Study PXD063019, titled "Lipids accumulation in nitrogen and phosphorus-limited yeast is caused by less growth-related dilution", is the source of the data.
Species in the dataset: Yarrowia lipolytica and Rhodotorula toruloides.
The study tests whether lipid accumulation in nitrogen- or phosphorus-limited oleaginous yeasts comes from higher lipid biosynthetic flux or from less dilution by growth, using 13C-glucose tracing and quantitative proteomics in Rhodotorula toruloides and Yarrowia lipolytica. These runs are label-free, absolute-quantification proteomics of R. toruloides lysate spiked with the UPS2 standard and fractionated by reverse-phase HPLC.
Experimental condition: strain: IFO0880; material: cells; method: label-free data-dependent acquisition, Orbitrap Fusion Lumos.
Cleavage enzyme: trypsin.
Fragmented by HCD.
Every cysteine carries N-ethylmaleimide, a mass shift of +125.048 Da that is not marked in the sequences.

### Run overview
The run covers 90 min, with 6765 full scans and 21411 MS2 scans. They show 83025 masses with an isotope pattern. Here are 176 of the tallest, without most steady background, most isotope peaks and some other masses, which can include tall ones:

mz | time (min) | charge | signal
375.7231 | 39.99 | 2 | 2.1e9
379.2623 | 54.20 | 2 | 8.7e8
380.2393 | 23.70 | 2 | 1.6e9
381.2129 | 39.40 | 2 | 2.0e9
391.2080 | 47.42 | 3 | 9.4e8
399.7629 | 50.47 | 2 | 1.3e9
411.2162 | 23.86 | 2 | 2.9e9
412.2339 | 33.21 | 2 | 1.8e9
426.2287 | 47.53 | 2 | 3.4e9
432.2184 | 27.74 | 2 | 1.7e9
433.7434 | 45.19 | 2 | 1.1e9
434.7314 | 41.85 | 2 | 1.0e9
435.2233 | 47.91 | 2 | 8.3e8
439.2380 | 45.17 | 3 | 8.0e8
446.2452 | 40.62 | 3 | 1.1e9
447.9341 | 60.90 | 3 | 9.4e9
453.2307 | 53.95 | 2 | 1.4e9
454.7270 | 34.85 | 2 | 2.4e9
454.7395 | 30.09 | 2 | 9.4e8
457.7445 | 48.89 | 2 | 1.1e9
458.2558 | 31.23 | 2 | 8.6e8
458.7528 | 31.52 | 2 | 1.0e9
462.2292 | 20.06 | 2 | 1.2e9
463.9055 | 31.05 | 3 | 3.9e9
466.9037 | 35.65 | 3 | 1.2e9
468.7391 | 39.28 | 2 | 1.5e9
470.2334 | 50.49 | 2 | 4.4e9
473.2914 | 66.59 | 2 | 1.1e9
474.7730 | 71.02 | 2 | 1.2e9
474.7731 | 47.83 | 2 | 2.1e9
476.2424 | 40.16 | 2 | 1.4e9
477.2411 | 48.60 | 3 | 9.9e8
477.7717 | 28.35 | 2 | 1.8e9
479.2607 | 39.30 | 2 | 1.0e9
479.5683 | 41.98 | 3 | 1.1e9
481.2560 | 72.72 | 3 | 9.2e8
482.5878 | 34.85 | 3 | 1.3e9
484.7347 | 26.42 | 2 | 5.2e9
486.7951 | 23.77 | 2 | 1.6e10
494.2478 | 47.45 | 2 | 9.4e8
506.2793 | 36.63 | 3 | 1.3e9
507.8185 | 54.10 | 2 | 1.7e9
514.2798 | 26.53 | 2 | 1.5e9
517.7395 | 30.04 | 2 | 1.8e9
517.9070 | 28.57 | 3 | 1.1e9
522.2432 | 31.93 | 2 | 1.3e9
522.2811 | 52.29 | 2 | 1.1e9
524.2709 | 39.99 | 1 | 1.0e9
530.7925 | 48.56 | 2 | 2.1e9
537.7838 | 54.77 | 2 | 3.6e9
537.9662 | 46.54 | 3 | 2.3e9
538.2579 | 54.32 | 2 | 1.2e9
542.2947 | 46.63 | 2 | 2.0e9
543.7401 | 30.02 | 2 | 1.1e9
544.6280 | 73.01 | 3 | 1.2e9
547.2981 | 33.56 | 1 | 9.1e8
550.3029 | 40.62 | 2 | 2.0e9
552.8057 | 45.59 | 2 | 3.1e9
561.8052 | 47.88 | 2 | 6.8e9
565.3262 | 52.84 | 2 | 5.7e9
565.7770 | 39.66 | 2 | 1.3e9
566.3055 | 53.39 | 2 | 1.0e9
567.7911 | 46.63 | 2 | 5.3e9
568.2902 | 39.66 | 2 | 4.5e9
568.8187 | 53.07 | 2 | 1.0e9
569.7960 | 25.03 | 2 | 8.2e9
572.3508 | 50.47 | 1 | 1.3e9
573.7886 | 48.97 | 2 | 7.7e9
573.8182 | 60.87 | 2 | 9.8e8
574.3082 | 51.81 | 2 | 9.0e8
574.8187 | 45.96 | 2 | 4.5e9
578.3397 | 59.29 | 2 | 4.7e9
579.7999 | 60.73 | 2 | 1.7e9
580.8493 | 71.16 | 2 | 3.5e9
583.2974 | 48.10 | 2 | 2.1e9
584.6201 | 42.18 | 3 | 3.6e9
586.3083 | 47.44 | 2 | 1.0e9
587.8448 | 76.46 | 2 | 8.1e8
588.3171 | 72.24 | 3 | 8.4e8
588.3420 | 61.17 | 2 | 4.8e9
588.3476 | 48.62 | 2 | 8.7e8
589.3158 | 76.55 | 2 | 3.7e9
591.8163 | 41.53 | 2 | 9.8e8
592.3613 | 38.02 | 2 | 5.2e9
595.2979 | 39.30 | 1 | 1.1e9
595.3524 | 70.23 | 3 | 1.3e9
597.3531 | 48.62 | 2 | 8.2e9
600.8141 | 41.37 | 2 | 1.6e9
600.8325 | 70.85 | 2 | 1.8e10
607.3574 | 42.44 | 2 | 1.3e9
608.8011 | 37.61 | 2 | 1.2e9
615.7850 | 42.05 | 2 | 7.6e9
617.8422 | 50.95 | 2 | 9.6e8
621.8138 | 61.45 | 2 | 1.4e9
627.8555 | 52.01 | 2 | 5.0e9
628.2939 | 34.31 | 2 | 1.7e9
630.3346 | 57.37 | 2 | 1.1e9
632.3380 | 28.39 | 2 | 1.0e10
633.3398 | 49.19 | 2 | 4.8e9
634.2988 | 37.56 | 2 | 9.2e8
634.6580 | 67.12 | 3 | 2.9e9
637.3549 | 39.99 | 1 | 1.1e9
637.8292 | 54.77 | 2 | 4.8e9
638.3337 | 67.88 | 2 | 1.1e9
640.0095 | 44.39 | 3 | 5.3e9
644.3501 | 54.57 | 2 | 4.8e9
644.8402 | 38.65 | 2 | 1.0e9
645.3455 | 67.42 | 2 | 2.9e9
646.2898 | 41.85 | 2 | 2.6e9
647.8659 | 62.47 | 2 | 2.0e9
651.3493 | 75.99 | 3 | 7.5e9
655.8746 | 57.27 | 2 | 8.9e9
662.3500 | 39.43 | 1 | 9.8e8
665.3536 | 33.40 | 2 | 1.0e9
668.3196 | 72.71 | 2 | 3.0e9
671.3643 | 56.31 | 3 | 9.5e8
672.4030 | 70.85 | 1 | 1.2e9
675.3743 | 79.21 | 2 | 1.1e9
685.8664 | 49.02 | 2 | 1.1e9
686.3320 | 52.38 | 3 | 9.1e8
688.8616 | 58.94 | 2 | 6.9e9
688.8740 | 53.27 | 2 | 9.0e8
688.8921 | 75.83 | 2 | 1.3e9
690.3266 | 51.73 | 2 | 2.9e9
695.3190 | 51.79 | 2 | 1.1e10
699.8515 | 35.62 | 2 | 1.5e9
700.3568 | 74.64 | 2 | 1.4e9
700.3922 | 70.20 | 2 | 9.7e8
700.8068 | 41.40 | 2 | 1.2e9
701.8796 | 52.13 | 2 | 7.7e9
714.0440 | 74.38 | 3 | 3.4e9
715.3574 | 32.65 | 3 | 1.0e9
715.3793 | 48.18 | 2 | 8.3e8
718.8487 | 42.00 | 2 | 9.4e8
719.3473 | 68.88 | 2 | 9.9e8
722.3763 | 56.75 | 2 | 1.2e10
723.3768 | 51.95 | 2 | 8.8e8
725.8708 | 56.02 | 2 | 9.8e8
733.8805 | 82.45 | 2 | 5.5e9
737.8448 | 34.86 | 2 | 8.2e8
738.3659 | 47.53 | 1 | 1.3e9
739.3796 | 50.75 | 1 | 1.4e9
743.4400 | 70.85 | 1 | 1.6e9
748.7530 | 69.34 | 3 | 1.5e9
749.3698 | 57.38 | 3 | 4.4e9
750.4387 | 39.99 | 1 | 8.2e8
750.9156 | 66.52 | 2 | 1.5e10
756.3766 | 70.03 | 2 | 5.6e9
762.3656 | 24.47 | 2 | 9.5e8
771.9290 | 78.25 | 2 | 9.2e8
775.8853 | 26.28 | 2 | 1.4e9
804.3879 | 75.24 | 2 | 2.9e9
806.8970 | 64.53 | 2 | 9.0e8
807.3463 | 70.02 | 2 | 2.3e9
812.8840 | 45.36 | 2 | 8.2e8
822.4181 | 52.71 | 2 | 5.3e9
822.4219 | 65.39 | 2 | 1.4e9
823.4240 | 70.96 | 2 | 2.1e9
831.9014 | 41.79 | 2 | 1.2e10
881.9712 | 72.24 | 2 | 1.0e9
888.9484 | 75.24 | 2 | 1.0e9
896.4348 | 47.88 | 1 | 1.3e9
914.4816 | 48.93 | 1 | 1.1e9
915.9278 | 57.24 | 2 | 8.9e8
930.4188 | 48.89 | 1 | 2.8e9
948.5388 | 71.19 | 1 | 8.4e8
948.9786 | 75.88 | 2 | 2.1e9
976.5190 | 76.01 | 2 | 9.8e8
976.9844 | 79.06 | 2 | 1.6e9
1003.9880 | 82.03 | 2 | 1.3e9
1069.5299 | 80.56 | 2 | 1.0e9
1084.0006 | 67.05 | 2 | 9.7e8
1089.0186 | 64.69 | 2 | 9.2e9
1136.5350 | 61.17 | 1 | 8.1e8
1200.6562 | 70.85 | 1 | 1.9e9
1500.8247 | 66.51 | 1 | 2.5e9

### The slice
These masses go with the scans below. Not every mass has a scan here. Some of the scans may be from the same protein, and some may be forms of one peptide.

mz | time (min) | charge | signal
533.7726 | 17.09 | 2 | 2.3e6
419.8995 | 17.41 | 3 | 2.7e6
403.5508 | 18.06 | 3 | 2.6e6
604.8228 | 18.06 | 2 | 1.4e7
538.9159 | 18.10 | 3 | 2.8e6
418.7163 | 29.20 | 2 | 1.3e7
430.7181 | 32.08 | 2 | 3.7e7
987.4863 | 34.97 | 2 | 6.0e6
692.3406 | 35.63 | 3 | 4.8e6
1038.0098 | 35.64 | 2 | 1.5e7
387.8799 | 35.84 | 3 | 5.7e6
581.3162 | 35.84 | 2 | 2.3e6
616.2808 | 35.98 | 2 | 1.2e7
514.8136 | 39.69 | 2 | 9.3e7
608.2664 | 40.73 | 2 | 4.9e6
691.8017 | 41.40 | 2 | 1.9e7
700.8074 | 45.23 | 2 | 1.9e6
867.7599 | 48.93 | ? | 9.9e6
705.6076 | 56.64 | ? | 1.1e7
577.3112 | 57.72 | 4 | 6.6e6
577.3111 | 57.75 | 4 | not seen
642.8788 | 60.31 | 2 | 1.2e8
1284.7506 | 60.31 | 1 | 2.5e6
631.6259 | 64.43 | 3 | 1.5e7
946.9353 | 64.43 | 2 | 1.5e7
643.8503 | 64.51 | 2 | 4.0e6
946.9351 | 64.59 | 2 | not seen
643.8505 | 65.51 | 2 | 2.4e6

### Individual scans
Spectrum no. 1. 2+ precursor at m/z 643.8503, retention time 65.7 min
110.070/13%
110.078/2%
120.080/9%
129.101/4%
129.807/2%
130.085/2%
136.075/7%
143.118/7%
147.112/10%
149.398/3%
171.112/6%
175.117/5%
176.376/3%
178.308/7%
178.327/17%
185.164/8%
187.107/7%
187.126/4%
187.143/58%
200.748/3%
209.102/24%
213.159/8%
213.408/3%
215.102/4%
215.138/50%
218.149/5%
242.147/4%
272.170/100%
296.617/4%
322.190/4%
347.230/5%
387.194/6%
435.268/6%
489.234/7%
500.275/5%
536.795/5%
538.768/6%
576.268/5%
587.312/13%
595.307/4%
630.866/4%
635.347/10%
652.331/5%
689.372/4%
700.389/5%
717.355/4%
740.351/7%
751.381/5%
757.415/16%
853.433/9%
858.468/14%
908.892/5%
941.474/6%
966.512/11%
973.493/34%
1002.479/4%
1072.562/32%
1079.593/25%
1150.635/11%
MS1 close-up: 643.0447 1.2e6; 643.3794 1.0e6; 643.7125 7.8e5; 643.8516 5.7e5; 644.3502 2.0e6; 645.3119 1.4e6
Identified fragments: {"143.118": "internal GL-CO", "171.112": "internal GL", "175.117": "y1", "185.164": "internal LV-CO", "187.107": "internal VD-CO", "187.143": "a2", "213.159": "internal LV", "215.102": "internal VD", "215.138": "b2", "272.170": "y2", "387.194": "y3", "500.275": "y4", "536.795": "y10^2", "587.312": "b6", "635.347": "p-NH3^2", "700.389": "b7", "757.415": "y7", "858.468": "y8", "973.493": "y9", "1072.562": "y10"}
Suggested sequence: TLVDTGLSLDPR [99%]
From: Putative Zuotin (FGENESH: predicted gene_12.236, A0A0K3CP08)

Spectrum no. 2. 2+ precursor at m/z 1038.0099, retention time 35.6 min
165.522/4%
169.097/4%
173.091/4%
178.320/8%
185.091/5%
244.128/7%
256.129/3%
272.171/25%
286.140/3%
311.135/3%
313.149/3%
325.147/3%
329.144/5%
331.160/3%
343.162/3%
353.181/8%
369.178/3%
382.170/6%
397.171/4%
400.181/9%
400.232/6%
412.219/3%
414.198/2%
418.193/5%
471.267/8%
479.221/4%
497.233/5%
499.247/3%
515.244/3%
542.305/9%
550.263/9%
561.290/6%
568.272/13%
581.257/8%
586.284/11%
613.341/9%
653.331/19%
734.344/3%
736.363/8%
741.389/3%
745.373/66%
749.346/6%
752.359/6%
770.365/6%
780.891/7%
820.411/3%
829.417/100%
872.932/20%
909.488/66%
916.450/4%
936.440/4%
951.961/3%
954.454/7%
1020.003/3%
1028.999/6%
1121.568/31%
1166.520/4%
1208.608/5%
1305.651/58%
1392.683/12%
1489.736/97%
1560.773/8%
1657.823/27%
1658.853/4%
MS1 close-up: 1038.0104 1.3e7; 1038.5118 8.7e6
Identified fragments: {"169.097": "internal PA", "173.091": "b2", "185.091": "internal SP", "244.128": "b3", "256.129": "internal SPA", "272.171": "y2", "313.149": "b4-H2O", "331.160": "b4", "343.162": "internal ASSP", "353.181": "internal SPAP", "369.178": "internal PSPS", "397.171": "internal PSPD", "400.181": "b5-H2O", "400.232": "y3", "418.193": "b5", "471.267": "y4", "497.233": "b6-H2O", "515.244": "b6", "542.305": "y5", "561.290": "y11^2", "568.272": "b7-H2O", "581.257": "internal PSPSPD", "586.284": "b7", "613.341": "y6", "653.331": "y13^2", "736.363": "y15-H2O^2", "745.373": "y15^2", "752.359": "b9-H2O", "770.365": "b9", "780.891": "y16^2", "820.411": "y17-H2O^2", "829.417": "y17^2", "872.932": "y18^2", "909.488": "y9", "916.450": "y19^2", "936.440": "b11-H2O", "951.961": "y20^2", "954.454": "b11", "1028.999": "p-H2O^2", "1121.568": "y11", "1166.520": "b13", "1208.608": "y12", "1305.651": "y13", "1392.683": "y14", "1489.736": "y15", "1560.773": "y16", "1657.823": "y17"}
Suggested sequence: TAASSPAPSPSPDPAQAAAQPR [99%]
From: Large ribosomal subunit protein uL3m (FGENESH: predicted gene_7.26, A0A0K3CGX9)

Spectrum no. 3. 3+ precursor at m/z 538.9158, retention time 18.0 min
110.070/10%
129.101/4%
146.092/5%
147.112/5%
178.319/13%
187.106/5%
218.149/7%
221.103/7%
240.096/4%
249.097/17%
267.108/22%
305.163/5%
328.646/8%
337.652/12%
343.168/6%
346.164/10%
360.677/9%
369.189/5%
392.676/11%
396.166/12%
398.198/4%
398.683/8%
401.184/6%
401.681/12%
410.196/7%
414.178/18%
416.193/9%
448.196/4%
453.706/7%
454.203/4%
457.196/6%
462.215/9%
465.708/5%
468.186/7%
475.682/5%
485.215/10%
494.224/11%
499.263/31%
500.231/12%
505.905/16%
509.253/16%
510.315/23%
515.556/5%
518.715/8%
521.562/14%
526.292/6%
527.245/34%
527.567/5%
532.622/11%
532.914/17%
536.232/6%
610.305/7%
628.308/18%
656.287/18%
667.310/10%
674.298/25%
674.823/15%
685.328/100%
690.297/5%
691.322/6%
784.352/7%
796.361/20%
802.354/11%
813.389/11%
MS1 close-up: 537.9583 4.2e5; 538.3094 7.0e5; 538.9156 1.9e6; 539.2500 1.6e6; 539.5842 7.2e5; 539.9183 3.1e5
Identified fragments: {"110.070": "imm H", "129.101": "y1-H2O", "147.112": "y1", "218.149": "y2", "249.097": "b2-H2O", "267.108": "b2", "328.646": "b5-H2O^2", "337.652": "b5^2", "343.168": "y7^2", "392.676": "b6-H2O^2", "396.166": "b3-H2O", "398.198": "y8-H2O^2", "398.683": "y8-NH3^2", "401.681": "b6^2", "414.178": "b3", "457.196": "b7-NH3^2", "462.215": "y9-H2O^2", "465.708": "b7^2", "485.215": "b8-H2O^2", "494.224": "b8^2", "499.263": "y5", "509.253": "b4-H2O", "532.914": "p-H2O^3", "536.232": "y10-NH3^2", "610.305": "y6-H2O", "628.308": "y6", "656.287": "b5-H2O", "667.310": "y7-H2O", "674.298": "b5", "674.823": "y12^2", "685.328": "y7", "690.297": "b12-H2O^2", "784.352": "b6-H2O", "796.361": "y8-NH3", "802.354": "b6", "813.389": "y8"}
Suggested sequence: EHFLM(+15.99)QQGEGSHAK [99%]
From: DNA-directed RNA polymerase III subunit RPC3 (FGENESH: predicted gene_4.142, A0A0K3CD82)

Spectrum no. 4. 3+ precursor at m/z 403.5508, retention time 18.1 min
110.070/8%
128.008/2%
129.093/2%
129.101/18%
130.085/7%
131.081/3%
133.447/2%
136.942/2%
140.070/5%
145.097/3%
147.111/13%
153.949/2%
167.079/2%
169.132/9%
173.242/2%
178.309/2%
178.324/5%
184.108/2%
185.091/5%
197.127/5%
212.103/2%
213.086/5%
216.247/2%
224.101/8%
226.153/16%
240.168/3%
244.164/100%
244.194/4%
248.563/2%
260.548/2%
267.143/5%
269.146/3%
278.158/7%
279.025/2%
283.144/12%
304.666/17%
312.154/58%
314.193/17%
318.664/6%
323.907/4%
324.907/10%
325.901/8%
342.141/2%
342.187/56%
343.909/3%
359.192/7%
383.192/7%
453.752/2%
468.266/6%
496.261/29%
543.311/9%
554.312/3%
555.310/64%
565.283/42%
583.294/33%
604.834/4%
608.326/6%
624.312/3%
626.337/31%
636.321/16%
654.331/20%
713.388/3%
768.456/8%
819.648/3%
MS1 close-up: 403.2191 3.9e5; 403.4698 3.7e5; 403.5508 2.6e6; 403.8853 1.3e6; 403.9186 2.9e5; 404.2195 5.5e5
Identified fragments: {"129.101": "y1-H2O", "130.085": "y1-NH3", "147.111": "y1", "169.132": "internal PV-CO", "185.091": "internal DP-CO", "197.127": "internal PV", "213.086": "internal DP", "226.153": "y2-H2O", "244.164": "y2", "278.158": "y5^2", "283.144": "b7-H2O^2", "312.154": "internal PVD", "314.193": "a4", "318.664": "b8-H2O^2", "342.187": "b4", "359.192": "y3", "383.192": "internal APVD", "468.266": "a6", "496.261": "b6", "555.310": "y5", "565.283": "b7-H2O", "583.294": "b7", "626.337": "a8", "636.321": "b8-H2O", "654.331": "b8", "713.388": "y7"}
Suggested sequence: RGGAPGSAPVDPK [99%]
From: Putative Zuotin (FGENESH: predicted gene_12.236, A0A0K3CP08)

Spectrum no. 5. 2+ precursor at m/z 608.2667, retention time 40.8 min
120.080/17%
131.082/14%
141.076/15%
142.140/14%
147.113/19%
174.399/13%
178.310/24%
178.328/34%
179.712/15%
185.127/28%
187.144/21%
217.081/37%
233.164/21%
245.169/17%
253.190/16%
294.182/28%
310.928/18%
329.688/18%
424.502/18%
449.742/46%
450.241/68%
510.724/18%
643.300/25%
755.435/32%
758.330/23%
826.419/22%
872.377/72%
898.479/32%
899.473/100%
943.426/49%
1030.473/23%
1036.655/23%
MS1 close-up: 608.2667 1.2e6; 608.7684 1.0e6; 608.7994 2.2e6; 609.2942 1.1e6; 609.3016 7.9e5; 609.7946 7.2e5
Identified fragments: {"120.080": "imm F", "147.113": "y1", "294.182": "y2", "643.300": "y5", "758.330": "y6", "872.377": "y7", "943.426": "y8"}
Suggested sequence: AGGSANDDSFFK [99%]
From: Putative Zuotin (FGENESH: predicted gene_12.236, A0A0K3CP08)

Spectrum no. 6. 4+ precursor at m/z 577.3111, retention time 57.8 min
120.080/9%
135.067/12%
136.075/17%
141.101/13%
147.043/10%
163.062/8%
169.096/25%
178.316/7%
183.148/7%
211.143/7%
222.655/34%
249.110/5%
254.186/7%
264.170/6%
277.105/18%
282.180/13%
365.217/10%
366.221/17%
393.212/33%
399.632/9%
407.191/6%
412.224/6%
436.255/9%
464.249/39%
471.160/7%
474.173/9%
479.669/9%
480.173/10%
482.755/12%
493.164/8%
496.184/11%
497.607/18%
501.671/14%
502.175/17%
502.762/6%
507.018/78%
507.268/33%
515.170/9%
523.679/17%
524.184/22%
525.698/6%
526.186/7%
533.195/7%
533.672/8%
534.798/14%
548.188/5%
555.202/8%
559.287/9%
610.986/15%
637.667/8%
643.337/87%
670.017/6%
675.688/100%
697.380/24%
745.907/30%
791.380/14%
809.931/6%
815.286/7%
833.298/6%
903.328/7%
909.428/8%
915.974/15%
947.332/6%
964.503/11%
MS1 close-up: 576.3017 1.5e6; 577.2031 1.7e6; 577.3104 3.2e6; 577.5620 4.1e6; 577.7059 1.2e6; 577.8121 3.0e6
Identified fragments: {"141.101": "a2", "169.096": "b2", "183.148": "internal PL-CO", "211.143": "internal PL", "222.655": "y3^2", "254.186": "a3", "264.170": "b3-H2O", "282.180": "b3", "407.191": "internal PPPD", "436.255": "internal QPPL", "497.607": "y13^3", "507.018": "y18^4", "507.268": "y18^4+i", "534.798": "y9^2", "610.986": "y16^3", "643.337": "y17^3", "675.688": "y18^3", "697.380": "y12^2", "745.907": "y13^2", "809.931": "y14^2", "915.974": "y16^2", "964.503": "y17^2"}
Suggested sequence: APLPPPDQPPLDHLSTADLRR [90%]
From: D-arabinono-1,4-lactone oxidase (AAT19DRAFT_10490, A0A2S9ZYW5)

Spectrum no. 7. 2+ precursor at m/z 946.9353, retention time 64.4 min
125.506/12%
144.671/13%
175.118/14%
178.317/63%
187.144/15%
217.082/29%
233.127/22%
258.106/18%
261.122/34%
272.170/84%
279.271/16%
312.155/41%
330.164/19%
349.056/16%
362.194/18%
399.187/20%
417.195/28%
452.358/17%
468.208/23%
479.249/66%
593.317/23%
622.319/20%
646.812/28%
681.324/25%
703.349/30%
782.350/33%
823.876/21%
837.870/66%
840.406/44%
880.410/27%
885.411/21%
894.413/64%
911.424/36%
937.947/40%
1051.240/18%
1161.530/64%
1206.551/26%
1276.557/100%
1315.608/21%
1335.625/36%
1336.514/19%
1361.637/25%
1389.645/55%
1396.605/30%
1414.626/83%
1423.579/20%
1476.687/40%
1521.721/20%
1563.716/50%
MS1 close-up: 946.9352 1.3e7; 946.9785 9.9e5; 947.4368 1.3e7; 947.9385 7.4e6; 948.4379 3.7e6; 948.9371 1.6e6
Identified fragments: {"217.082": "b2", "233.127": "internal PY-CO", "261.122": "internal PY", "312.155": "b3-H2O", "330.164": "b3", "399.187": "b4-H2O", "417.195": "b4", "479.249": "y4", "703.349": "y6", "782.350": "y14^2", "837.870": "b15^2", "840.406": "y7", "880.410": "y16-H2O^2", "885.411": "b16-H2O^2", "894.413": "b16^2", "911.424": "y8", "937.947": "p-H2O^2", "1161.530": "y10", "1276.557": "y11", "1389.645": "y12", "1396.605": "b13-H2O", "1414.626": "b13", "1476.687": "y13", "1563.716": "y14"}
Suggested sequence: DTLSSLDSYAHSHPYLS [99%]
From: RRM domain-containing protein (FGENESH: predicted gene_9.90, A0A0K3CIX2)

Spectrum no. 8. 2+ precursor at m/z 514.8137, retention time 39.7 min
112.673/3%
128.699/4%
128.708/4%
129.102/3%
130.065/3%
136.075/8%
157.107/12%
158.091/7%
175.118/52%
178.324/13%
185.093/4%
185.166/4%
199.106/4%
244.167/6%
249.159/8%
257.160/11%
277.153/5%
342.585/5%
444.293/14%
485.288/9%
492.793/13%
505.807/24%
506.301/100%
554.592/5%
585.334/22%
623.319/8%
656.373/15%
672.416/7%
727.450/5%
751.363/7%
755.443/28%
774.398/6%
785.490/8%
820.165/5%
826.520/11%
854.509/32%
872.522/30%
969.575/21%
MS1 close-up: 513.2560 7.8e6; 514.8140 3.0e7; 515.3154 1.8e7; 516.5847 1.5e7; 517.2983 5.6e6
Identified fragments: {"157.107": "y1-H2O", "158.091": "y1-NH3", "175.118": "y1", "257.160": "y2-NH3", "444.293": "y4", "505.807": "p-H2O^2", "506.301": "p-NH3^2", "585.334": "b5", "656.373": "b6", "727.450": "a7", "755.443": "b7", "785.490": "y7", "826.520": "a8", "854.509": "b8", "872.522": "y8"}
Suggested sequence: RSLVEAVVR [99%]
From: DNA-directed RNA polymerase III subunit RPC3 (FGENESH: predicted gene_4.142, A0A0K3CD82)

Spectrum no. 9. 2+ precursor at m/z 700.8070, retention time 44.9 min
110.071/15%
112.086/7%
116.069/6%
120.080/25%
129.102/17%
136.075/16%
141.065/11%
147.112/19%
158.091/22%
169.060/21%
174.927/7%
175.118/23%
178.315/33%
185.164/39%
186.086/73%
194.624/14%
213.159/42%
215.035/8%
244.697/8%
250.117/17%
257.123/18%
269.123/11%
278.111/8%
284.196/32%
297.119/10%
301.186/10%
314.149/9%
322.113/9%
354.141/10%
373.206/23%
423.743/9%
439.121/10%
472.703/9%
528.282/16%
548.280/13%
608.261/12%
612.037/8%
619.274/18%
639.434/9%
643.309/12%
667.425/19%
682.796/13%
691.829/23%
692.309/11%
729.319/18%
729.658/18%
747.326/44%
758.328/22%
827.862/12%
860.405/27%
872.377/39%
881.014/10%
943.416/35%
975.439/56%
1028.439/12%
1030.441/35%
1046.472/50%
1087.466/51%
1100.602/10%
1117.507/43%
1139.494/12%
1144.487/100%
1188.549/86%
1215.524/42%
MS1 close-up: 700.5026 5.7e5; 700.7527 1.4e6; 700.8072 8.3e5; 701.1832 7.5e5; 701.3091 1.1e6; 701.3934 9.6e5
Compared with scan 5, this peptide measures about 185.08 Da heavier. Shared peaks include scan 5's y1, y5, y6, y7 and y8.
Identified fragments: {"120.080": "imm F", "129.102": "y1-H2O", "147.112": "y1", "158.091": "a2", "169.060": "b2-NH3", "186.086": "b2", "257.123": "b3", "297.119": "b4-NH3", "314.149": "b4", "354.141": "b5-NH3", "528.282": "y4", "608.261": "y12^2", "643.309": "y5", "758.328": "y6", "872.377": "y7", "943.416": "y8", "1030.441": "y9", "1087.466": "y10", "1144.487": "y11", "1215.524": "y12"}
Suggested sequence: ANAGGSANDDSFFK [99%]
From: Putative Zuotin (FGENESH: predicted gene_12.236, A0A0K3CP08)

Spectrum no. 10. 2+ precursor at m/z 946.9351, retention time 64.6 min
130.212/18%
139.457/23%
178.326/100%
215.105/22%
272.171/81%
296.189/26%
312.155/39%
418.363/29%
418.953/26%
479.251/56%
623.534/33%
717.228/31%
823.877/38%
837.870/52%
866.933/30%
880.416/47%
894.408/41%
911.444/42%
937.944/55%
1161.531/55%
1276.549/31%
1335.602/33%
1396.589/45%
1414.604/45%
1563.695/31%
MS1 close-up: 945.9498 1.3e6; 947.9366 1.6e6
The same precursor as scan 7 and at about the same time. Recurring here: that scan's b13, b15^2, b16^2, y4, y8, y10, y11 and y14.
Identified fragments: {"312.155": "b3-H2O", "479.251": "y4", "837.870": "b15^2", "880.416": "y16-H2O^2", "894.408": "b16^2", "911.444": "y8", "937.944": "p-H2O^2", "1161.531": "y10", "1276.549": "y11", "1396.589": "b13-H2O", "1414.604": "b13", "1563.695": "y14"}
Suggested sequence: DTLSSLDSYAHSHPYLS [90%]
From: RRM domain-containing protein (FGENESH: predicted gene_9.90, A0A0K3CIX2)

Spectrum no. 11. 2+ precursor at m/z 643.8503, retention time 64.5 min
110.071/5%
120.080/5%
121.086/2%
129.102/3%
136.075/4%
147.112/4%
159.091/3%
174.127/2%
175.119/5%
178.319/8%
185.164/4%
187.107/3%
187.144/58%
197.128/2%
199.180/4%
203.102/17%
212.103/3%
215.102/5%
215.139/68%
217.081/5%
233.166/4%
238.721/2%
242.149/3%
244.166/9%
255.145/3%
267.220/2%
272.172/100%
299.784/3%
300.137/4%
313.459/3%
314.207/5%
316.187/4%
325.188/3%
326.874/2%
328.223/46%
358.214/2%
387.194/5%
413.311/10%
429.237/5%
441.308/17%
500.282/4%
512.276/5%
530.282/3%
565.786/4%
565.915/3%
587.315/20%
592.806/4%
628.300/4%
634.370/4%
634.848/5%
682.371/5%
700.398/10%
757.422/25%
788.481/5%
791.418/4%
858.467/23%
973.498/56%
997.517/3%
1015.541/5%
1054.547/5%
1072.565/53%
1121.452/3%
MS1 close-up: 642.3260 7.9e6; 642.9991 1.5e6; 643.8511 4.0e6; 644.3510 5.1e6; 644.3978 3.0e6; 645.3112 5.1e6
Same precursor as scan 1. The peaks in common include scan 1's y1, y2, y3, y4, y7, y8, y9 and y10.
Identified fragments: {"175.119": "y1", "187.107": "internal VD-CO", "187.144": "a2", "197.128": "b2-H2O", "215.102": "internal VD", "215.139": "b2", "217.081": "internal DT", "255.145": "y2-NH3", "272.172": "y2", "314.207": "b3", "387.194": "y3", "429.237": "b4", "500.282": "y4", "512.276": "b5-H2O", "530.282": "b5", "634.848": "p-H2O^2", "682.371": "b7-H2O", "700.398": "b7", "757.422": "y7", "858.467": "y8", "973.498": "y9", "997.517": "b10-H2O", "1015.541": "b10", "1054.547": "y10-H2O", "1072.565": "y10"}
Suggested sequence: TLVDTGLSLDPR [99%]
From: Putative Zuotin (FGENESH: predicted gene_12.236, A0A0K3CP08)

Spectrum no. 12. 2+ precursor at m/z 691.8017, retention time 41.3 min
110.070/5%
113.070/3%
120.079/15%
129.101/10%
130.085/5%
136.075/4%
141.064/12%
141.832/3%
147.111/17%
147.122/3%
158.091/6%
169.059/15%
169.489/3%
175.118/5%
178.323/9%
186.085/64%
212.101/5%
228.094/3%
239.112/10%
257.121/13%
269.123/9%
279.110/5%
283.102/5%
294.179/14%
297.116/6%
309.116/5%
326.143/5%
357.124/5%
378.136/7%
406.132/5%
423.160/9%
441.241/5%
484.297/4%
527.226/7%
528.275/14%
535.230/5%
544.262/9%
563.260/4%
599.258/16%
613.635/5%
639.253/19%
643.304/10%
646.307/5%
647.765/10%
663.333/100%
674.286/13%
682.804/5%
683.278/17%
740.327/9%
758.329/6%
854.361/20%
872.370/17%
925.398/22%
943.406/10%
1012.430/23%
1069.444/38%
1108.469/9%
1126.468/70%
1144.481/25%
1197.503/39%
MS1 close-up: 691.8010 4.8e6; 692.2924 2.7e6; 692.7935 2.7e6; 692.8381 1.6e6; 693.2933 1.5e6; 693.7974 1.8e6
Identified fragments: no assignments
Suggested sequence: unknown

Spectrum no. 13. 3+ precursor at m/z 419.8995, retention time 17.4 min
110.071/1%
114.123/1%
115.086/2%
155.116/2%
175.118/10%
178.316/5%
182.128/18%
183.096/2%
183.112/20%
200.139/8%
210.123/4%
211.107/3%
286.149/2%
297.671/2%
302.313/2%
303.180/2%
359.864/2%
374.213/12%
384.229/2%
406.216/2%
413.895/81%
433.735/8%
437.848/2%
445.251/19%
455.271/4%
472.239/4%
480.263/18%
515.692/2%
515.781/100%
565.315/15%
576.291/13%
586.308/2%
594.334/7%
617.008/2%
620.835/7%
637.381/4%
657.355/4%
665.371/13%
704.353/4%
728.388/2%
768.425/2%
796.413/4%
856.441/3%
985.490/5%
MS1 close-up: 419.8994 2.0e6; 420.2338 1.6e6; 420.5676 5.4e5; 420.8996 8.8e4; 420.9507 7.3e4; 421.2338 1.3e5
Identified fragments: no assignments
Suggested sequence: unassigned

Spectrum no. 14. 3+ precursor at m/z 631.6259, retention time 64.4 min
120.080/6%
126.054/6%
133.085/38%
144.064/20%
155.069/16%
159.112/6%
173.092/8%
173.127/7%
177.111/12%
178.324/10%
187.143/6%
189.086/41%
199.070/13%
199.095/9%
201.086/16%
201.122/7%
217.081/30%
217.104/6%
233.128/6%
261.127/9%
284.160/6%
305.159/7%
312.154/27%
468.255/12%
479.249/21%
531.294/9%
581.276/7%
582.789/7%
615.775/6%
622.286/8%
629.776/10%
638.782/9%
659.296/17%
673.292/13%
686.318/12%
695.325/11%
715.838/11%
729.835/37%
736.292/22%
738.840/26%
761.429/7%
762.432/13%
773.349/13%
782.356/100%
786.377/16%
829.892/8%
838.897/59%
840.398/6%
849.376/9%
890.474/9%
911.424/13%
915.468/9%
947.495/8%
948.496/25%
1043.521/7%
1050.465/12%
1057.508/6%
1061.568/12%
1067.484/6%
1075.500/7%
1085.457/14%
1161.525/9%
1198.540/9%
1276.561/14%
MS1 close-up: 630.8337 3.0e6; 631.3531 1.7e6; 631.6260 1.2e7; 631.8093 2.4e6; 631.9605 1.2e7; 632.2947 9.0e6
Same neutral mass as scan 7, in a different charge state and at about the same time. Shared peaks include that scan's b2, y4, y7, y10, y11 and y14^2.
Identified fragments: {"189.086": "a2", "199.070": "b2-H2O", "201.122": "y2-H2O", "217.081": "b2", "312.154": "b3-H2O", "479.249": "y4", "629.776": "y11-H2O^2", "638.782": "y11^2", "686.318": "y12-H2O^2", "695.325": "y12^2", "729.835": "y13-H2O^2", "738.840": "y13^2", "773.349": "y14-H2O^2", "782.356": "y14^2", "829.892": "y15-H2O^2", "838.897": "y15^2", "840.398": "y7", "1161.525": "y10", "1276.561": "y11"}
Suggested sequence: DTLSSLDSYAHSHPYLS [99%]
From: RRM domain-containing protein (FGENESH: predicted gene_9.90, A0A0K3CIX2)

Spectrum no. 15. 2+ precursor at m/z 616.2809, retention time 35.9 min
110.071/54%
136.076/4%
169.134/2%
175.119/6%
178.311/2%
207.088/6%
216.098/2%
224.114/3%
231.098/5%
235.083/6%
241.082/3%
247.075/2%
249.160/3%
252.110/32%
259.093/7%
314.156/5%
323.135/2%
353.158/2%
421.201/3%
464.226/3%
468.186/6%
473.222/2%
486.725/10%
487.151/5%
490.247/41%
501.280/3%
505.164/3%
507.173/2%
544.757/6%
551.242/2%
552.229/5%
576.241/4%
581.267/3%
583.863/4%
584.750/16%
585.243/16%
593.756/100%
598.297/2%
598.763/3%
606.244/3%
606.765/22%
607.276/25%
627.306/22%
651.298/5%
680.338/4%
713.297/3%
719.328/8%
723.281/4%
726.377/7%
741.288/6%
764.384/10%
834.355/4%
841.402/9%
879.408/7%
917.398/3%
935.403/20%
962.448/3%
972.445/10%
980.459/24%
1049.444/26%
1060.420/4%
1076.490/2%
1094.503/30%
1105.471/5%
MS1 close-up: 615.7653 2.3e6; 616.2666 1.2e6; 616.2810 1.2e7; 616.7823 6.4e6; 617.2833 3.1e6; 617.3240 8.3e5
Identified fragments: {"110.071": "imm H", "175.119": "y1", "224.114": "a2", "235.083": "b2-NH3", "252.110": "b2", "353.158": "b3", "468.186": "b4", "581.267": "b5", "606.765": "p-NH3^2", "680.338": "b6"}
Suggested sequence: HNTDLVM(+15.99)CR via the M+2 peak [55%]
From: BY PROTMAP: gi|472583619|gb|EMS21252.1| pre-mRNA-splicing factor ini1 [Rhodosporidium toruloides NP11] gi|647396979|emb|CDR39746.1| RHTO0S04e08570g1_1 [Rhodosporidium toruloides] (FGENESH: predicted gene_1.344, A0A0K3C6J3), if the peptide is right

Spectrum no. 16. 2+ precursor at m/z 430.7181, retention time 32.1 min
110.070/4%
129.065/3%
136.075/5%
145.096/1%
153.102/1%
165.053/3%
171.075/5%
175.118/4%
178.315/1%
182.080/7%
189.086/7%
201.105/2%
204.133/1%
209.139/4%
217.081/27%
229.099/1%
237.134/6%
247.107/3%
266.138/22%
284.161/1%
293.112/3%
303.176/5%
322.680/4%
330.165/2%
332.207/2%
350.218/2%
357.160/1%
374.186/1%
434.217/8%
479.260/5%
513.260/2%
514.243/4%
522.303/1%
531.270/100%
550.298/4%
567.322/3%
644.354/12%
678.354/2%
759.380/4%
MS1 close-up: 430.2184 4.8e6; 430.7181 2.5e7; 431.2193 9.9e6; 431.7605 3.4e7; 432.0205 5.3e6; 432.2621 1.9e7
Identified fragments: {"129.065": "internal GA", "175.118": "y1", "189.086": "a2", "201.105": "internal PM-CO", "217.081": "b2", "229.099": "internal PM", "266.138": "y5^2", "303.176": "y3", "322.680": "y6^2", "330.165": "b3", "357.160": "internal PMGA", "434.217": "y4", "514.243": "y5-NH3", "531.270": "y5", "644.354": "y6", "759.380": "y7"}
Suggested sequence: TDIPMGAR [99%]
From: RRM domain-containing protein (FGENESH: predicted gene_9.90, A0A0K3CIX2)

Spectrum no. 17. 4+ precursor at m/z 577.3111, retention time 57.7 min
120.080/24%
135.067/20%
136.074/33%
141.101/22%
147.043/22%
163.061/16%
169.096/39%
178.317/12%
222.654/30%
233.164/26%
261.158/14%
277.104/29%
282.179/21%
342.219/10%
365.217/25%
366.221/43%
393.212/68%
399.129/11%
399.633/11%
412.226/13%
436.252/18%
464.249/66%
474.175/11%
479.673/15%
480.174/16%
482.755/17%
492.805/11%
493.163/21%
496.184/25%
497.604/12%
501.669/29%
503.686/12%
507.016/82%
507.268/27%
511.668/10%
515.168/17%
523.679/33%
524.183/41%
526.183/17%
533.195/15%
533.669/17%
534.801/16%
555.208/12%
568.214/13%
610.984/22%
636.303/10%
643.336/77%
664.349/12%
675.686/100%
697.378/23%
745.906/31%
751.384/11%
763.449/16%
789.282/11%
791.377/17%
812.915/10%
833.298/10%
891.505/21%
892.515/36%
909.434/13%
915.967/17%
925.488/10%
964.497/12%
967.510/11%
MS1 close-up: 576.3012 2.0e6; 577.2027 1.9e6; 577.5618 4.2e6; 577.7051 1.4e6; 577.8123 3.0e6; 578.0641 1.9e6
Same precursor as scan 6 and at about the same time. The peaks in common include that scan's y13^2, y13^3, y16^2, y16^3, y17^2, y17^3, y18^3 and y18^4.
Identified fragments: {"141.101": "a2", "169.096": "b2", "222.654": "y3^2", "282.179": "b3", "436.252": "internal QPPL", "497.604": "y13^3", "507.016": "y18^4", "507.268": "y18^4+i", "534.801": "y9^2", "610.984": "y16^3", "643.336": "y17^3", "675.686": "y18^3", "697.378": "y12^2", "745.906": "y13^2", "915.967": "y16^2", "964.497": "y17^2"}
Suggested sequence: APLPPPDQPPLDHLSTADLRR [90%]
From: D-arabinono-1,4-lactone oxidase (AAT19DRAFT_10490, A0A2S9ZYW5)

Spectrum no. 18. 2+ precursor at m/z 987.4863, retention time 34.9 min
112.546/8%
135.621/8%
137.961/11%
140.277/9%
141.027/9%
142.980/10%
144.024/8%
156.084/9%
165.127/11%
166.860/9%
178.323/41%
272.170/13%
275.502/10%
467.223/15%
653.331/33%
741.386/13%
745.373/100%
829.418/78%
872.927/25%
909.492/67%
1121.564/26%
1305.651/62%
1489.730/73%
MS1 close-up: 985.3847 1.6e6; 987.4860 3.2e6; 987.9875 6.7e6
Against scan 2, the neutral mass is about 101.05 Da lighter. Recurring here: that scan's y9, y11, y13, y13^2, y15, y15^2, y17^2 and y18^2.
Identified fragments: {"272.170": "y2", "467.223": "b6-H2O", "653.331": "y13^2", "741.386": "y7", "745.373": "y15^2", "829.418": "y17^2", "872.927": "y18^2", "909.492": "y9", "1121.564": "y11", "1305.651": "y13", "1489.730": "y15"}
Suggested sequence: AASSPAPSPSPDPAQAAAQPR [90%]
From: Large ribosomal subunit protein uL3m (FGENESH: predicted gene_7.26, A0A0K3CGX9)

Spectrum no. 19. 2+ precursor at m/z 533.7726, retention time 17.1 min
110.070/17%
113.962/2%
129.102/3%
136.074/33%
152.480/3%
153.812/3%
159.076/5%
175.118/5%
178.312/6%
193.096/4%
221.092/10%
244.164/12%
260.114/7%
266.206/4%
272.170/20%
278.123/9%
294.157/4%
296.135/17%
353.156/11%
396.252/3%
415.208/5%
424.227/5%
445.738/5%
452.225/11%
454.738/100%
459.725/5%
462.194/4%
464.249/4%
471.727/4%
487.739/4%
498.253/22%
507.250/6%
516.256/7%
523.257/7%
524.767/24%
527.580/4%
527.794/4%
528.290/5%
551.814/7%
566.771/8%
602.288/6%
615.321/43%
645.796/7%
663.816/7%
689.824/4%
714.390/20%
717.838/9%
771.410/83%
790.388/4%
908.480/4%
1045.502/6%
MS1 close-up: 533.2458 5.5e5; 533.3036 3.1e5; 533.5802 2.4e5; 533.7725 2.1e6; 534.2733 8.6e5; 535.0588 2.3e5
Identified fragments: {"110.070": "imm H", "159.076": "b2", "175.118": "y1", "278.123": "b3-H2O", "294.157": "internal HGV", "296.135": "b3", "353.156": "b4", "415.208": "y3", "445.738": "y8-H2O^2", "452.225": "b5", "454.738": "y8^2", "498.253": "y9^2", "524.767": "p-H2O^2", "528.290": "y4", "615.321": "y5", "714.390": "y6", "771.410": "y7", "908.480": "y8"}
Suggested sequence: ASHGVSISH(+15.99)R [75%]
From: Large ribosomal subunit protein uL3m (FGENESH: predicted gene_7.26, A0A0K3CGX9), if the peptide is right

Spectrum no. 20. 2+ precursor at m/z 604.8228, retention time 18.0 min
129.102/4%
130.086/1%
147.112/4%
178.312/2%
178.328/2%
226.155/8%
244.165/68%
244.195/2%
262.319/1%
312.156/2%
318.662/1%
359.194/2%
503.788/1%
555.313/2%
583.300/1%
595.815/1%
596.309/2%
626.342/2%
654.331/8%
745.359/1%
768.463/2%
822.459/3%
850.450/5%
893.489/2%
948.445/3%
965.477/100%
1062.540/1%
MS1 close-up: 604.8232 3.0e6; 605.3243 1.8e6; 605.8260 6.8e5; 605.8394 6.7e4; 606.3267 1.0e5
The same neutral mass as scan 4, at another charge and at about the same time. The peaks in common include that scan's b7, b8, y1, y2, y3 and y5.
Identified fragments: {"129.102": "y1-H2O", "130.086": "y1-NH3", "147.112": "y1", "226.155": "y2-H2O", "244.165": "y2", "312.156": "internal PVD", "318.662": "b8-H2O^2", "359.194": "y3", "555.313": "y5", "583.300": "b7", "595.815": "p-H2O^2", "596.309": "p-NH3^2", "626.342": "y6", "654.331": "b8", "822.459": "a10", "850.450": "b10", "948.445": "b11-NH3", "965.477": "b11", "1062.540": "b12"}
Suggested sequence: RGGAPGSAPVDPK [90%]
From: Putative Zuotin (FGENESH: predicted gene_12.236, A0A0K3CP08)

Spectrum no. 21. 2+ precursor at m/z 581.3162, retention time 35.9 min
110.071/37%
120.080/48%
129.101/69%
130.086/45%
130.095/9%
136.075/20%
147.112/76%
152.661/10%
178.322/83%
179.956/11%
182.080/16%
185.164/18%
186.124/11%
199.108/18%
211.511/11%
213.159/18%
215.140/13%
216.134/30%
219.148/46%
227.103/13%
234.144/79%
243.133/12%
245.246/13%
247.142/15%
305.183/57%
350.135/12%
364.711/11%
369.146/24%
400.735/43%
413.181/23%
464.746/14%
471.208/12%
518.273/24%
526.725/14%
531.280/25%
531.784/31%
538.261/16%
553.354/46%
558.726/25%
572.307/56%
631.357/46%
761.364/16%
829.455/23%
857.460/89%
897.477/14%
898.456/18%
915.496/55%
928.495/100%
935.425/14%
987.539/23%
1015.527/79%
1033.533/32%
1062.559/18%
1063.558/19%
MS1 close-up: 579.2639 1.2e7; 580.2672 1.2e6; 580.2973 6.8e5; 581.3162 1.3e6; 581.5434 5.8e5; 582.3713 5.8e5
Identified fragments: {"120.080": "imm F", "129.101": "y1-H2O", "130.086": "y1-NH3", "147.112": "y1", "199.108": "internal PE-CO", "216.134": "y2-H2O", "219.148": "a2", "227.103": "internal PE", "234.144": "y2", "247.142": "b2", "305.183": "y3", "364.711": "b6^2", "400.735": "y7^2", "464.746": "b8^2", "518.273": "b4", "531.280": "y5", "531.784": "y9^2", "572.307": "p-H2O^2", "631.357": "b5", "829.455": "a7", "857.460": "b7", "897.477": "y8-H2O", "898.456": "y8-NH3", "915.496": "y8", "928.495": "b8", "1015.527": "b9", "1062.559": "y9", "1063.558": "y9+i"}
Suggested sequence: VFDRLPEASK [99%]
From: DNA-directed RNA polymerase III subunit RPC3 (FGENESH: predicted gene_4.142, A0A0K3CD82)

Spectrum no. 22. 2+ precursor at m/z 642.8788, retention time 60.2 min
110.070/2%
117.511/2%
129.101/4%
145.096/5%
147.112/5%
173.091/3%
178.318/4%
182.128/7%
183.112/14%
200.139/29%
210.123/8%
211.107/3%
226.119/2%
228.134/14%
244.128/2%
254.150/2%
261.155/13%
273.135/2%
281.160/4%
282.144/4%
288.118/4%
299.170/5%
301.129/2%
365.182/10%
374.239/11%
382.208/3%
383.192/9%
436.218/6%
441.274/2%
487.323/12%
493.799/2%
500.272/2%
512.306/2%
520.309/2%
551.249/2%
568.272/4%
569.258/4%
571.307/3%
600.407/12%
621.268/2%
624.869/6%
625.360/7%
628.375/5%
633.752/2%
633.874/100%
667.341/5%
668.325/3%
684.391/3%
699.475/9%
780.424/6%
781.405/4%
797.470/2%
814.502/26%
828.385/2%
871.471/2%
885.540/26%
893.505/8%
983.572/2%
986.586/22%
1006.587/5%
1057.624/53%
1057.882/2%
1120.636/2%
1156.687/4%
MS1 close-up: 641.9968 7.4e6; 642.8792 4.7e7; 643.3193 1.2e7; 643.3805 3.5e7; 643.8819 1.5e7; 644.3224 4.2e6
Identified fragments: {"129.101": "y1-H2O", "145.096": "internal AT-CO", "147.112": "y1", "173.091": "internal AT", "200.139": "a2", "210.123": "b2-H2O", "211.107": "b2-NH3", "228.134": "b2", "244.128": "y2-NH3", "261.155": "y2", "281.160": "b3-H2O", "282.144": "b3-NH3", "288.118": "internal TAD", "299.170": "b3", "374.239": "y3", "382.208": "b4-H2O", "383.192": "b4-NH3", "487.323": "y4", "493.799": "y9^2", "520.309": "y10-H2O^2", "568.272": "b6-H2O", "569.258": "b6-NH3", "600.407": "y5", "633.874": "p-H2O^2", "667.341": "b7-H2O", "668.325": "b7-NH3", "699.475": "y6", "780.424": "b8-H2O", "781.405": "b8-NH3", "797.470": "y7-NH3", "814.502": "y7", "885.540": "y8", "893.505": "b9-H2O", "986.586": "y9", "1006.587": "b10-H2O", "1057.624": "y10", "1120.636": "b11-H2O", "1156.687": "y11"}
Suggested sequence: QVATADVILLNK [99%]
From: BY PROTMAP: gi|472581425|gb|EMS19164.1| COBW domain containing protein 2 [Rhodosporidium toruloides NP11] gi|647395387|emb|CDR36760.1| RHTO0S02e06502g1_1 [Rhodosporidium toruloides] (FGENESH: predicted gene_8.292, A0A0K3CN17)

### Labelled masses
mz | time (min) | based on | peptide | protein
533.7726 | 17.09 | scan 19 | ASHGVSISH(+15.99)R (uncertain) | Large ribosomal subunit protein uL3m (A0A0K3CGX9), if the peptide is right
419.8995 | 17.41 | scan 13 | unknown | -
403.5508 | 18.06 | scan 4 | RGGAPGSAPVDPK | Putative Zuotin (A0A0K3CP08)
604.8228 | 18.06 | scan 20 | RGGAPGSAPVDPK | Putative Zuotin (A0A0K3CP08)
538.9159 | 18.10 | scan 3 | EHFLM(+15.99)QQGEGSHAK | DNA-directed RNA polymerase III subunit RPC3 (A0A0K3CD82)
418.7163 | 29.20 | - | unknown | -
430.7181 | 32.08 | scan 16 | TDIPMGAR | RRM domain-containing protein (A0A0K3CIX2)
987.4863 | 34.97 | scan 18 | AASSPAPSPSPDPAQAAAQPR | Large ribosomal subunit protein uL3m (A0A0K3CGX9)
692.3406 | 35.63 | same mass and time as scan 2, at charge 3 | TAASSPAPSPSPDPAQAAAQPR | Large ribosomal subunit protein uL3m (A0A0K3CGX9)
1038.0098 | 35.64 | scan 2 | TAASSPAPSPSPDPAQAAAQPR | Large ribosomal subunit protein uL3m (A0A0K3CGX9)
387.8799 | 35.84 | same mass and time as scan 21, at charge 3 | VFDRLPEASK | DNA-directed RNA polymerase III subunit RPC3 (A0A0K3CD82)
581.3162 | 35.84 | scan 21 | VFDRLPEASK | DNA-directed RNA polymerase III subunit RPC3 (A0A0K3CD82)
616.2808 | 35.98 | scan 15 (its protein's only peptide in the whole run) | HNTDLVM(+15.99)CR via the M+2 peak (uncertain) | BY PROTMAP: gi|472583619|gb|EMS21252.1| pre-mRNA-splicing factor ini1 [Rhodosporidium toruloides NP11] gi|647396979|emb|CDR39746.1| RHTO0S04e08570g1_1 [Rhodosporidium toruloides] (A0A0K3C6J3), if the peptide is right (rests on one peptide)
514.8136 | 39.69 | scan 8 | RSLVEAVVR | DNA-directed RNA polymerase III subunit RPC3 (A0A0K3CD82)
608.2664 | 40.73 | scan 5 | AGGSANDDSFFK | Putative Zuotin (A0A0K3CP08)
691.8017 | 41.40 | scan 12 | unknown | -
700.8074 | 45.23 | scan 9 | ANAGGSANDDSFFK | Putative Zuotin (A0A0K3CP08)
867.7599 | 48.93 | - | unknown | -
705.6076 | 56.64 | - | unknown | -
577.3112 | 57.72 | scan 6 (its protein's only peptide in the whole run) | APLPPPDQPPLDHLSTADLRR | D-arabinono-1,4-lactone oxidase (A0A2S9ZYW5) (rests on one peptide)
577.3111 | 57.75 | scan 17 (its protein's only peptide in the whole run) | APLPPPDQPPLDHLSTADLRR | D-arabinono-1,4-lactone oxidase (A0A2S9ZYW5) (rests on one peptide)
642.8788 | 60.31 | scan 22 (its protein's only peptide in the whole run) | QVATADVILLNK | BY PROTMAP: gi|472581425|gb|EMS19164.1| COBW domain containing protein 2 [Rhodosporidium toruloides NP11] gi|647395387|emb|CDR36760.1| RHTO0S02e06502g1_1 [Rhodosporidium toruloides] (A0A0K3CN17) (rests on one peptide)
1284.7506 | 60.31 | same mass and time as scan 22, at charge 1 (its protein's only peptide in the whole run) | QVATADVILLNK | BY PROTMAP: gi|472581425|gb|EMS19164.1| COBW domain containing protein 2 [Rhodosporidium toruloides NP11] gi|647395387|emb|CDR36760.1| RHTO0S02e06502g1_1 [Rhodosporidium toruloides] (A0A0K3CN17) (rests on one peptide)
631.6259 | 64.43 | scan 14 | DTLSSLDSYAHSHPYLS | RRM domain-containing protein (A0A0K3CIX2)
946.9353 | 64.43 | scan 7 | DTLSSLDSYAHSHPYLS | RRM domain-containing protein (A0A0K3CIX2)
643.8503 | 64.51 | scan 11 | TLVDTGLSLDPR | Putative Zuotin (A0A0K3CP08)
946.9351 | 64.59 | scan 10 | DTLSSLDSYAHSHPYLS | RRM domain-containing protein (A0A0K3CIX2)
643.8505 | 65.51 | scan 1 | TLVDTGLSLDPR | Putative Zuotin (A0A0K3CP08)

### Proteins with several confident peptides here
- Scans 1, 4, 5, 9, 11 and 20: 4 peptides of Putative Zuotin (FGENESH: predicted gene_12.236, A0A0K3CP08). These scans cover residues 142-155, 285-296 and 313-325 of its 458 residues.
- Scans 2 and 18: 2 peptides of Large ribosomal subunit protein uL3m (FGENESH: predicted gene_7.26, A0A0K3CGX9). These scans cover residues 28-49 of its 326 residues. Scan 19 may belong here too.
- Scans 3, 8 and 21: 3 peptides of DNA-directed RNA polymerase III subunit RPC3 (FGENESH: predicted gene_4.142, A0A0K3CD82). These scans cover residues 363-372, 418-431 and 445-453 of its 616 residues.
- Scans 7, 10, 14 and 16: 2 peptides of RRM domain-containing protein (FGENESH: predicted gene_9.90, A0A0K3CIX2). These scans cover residues 575-591 and 757-764 of its 804 residues.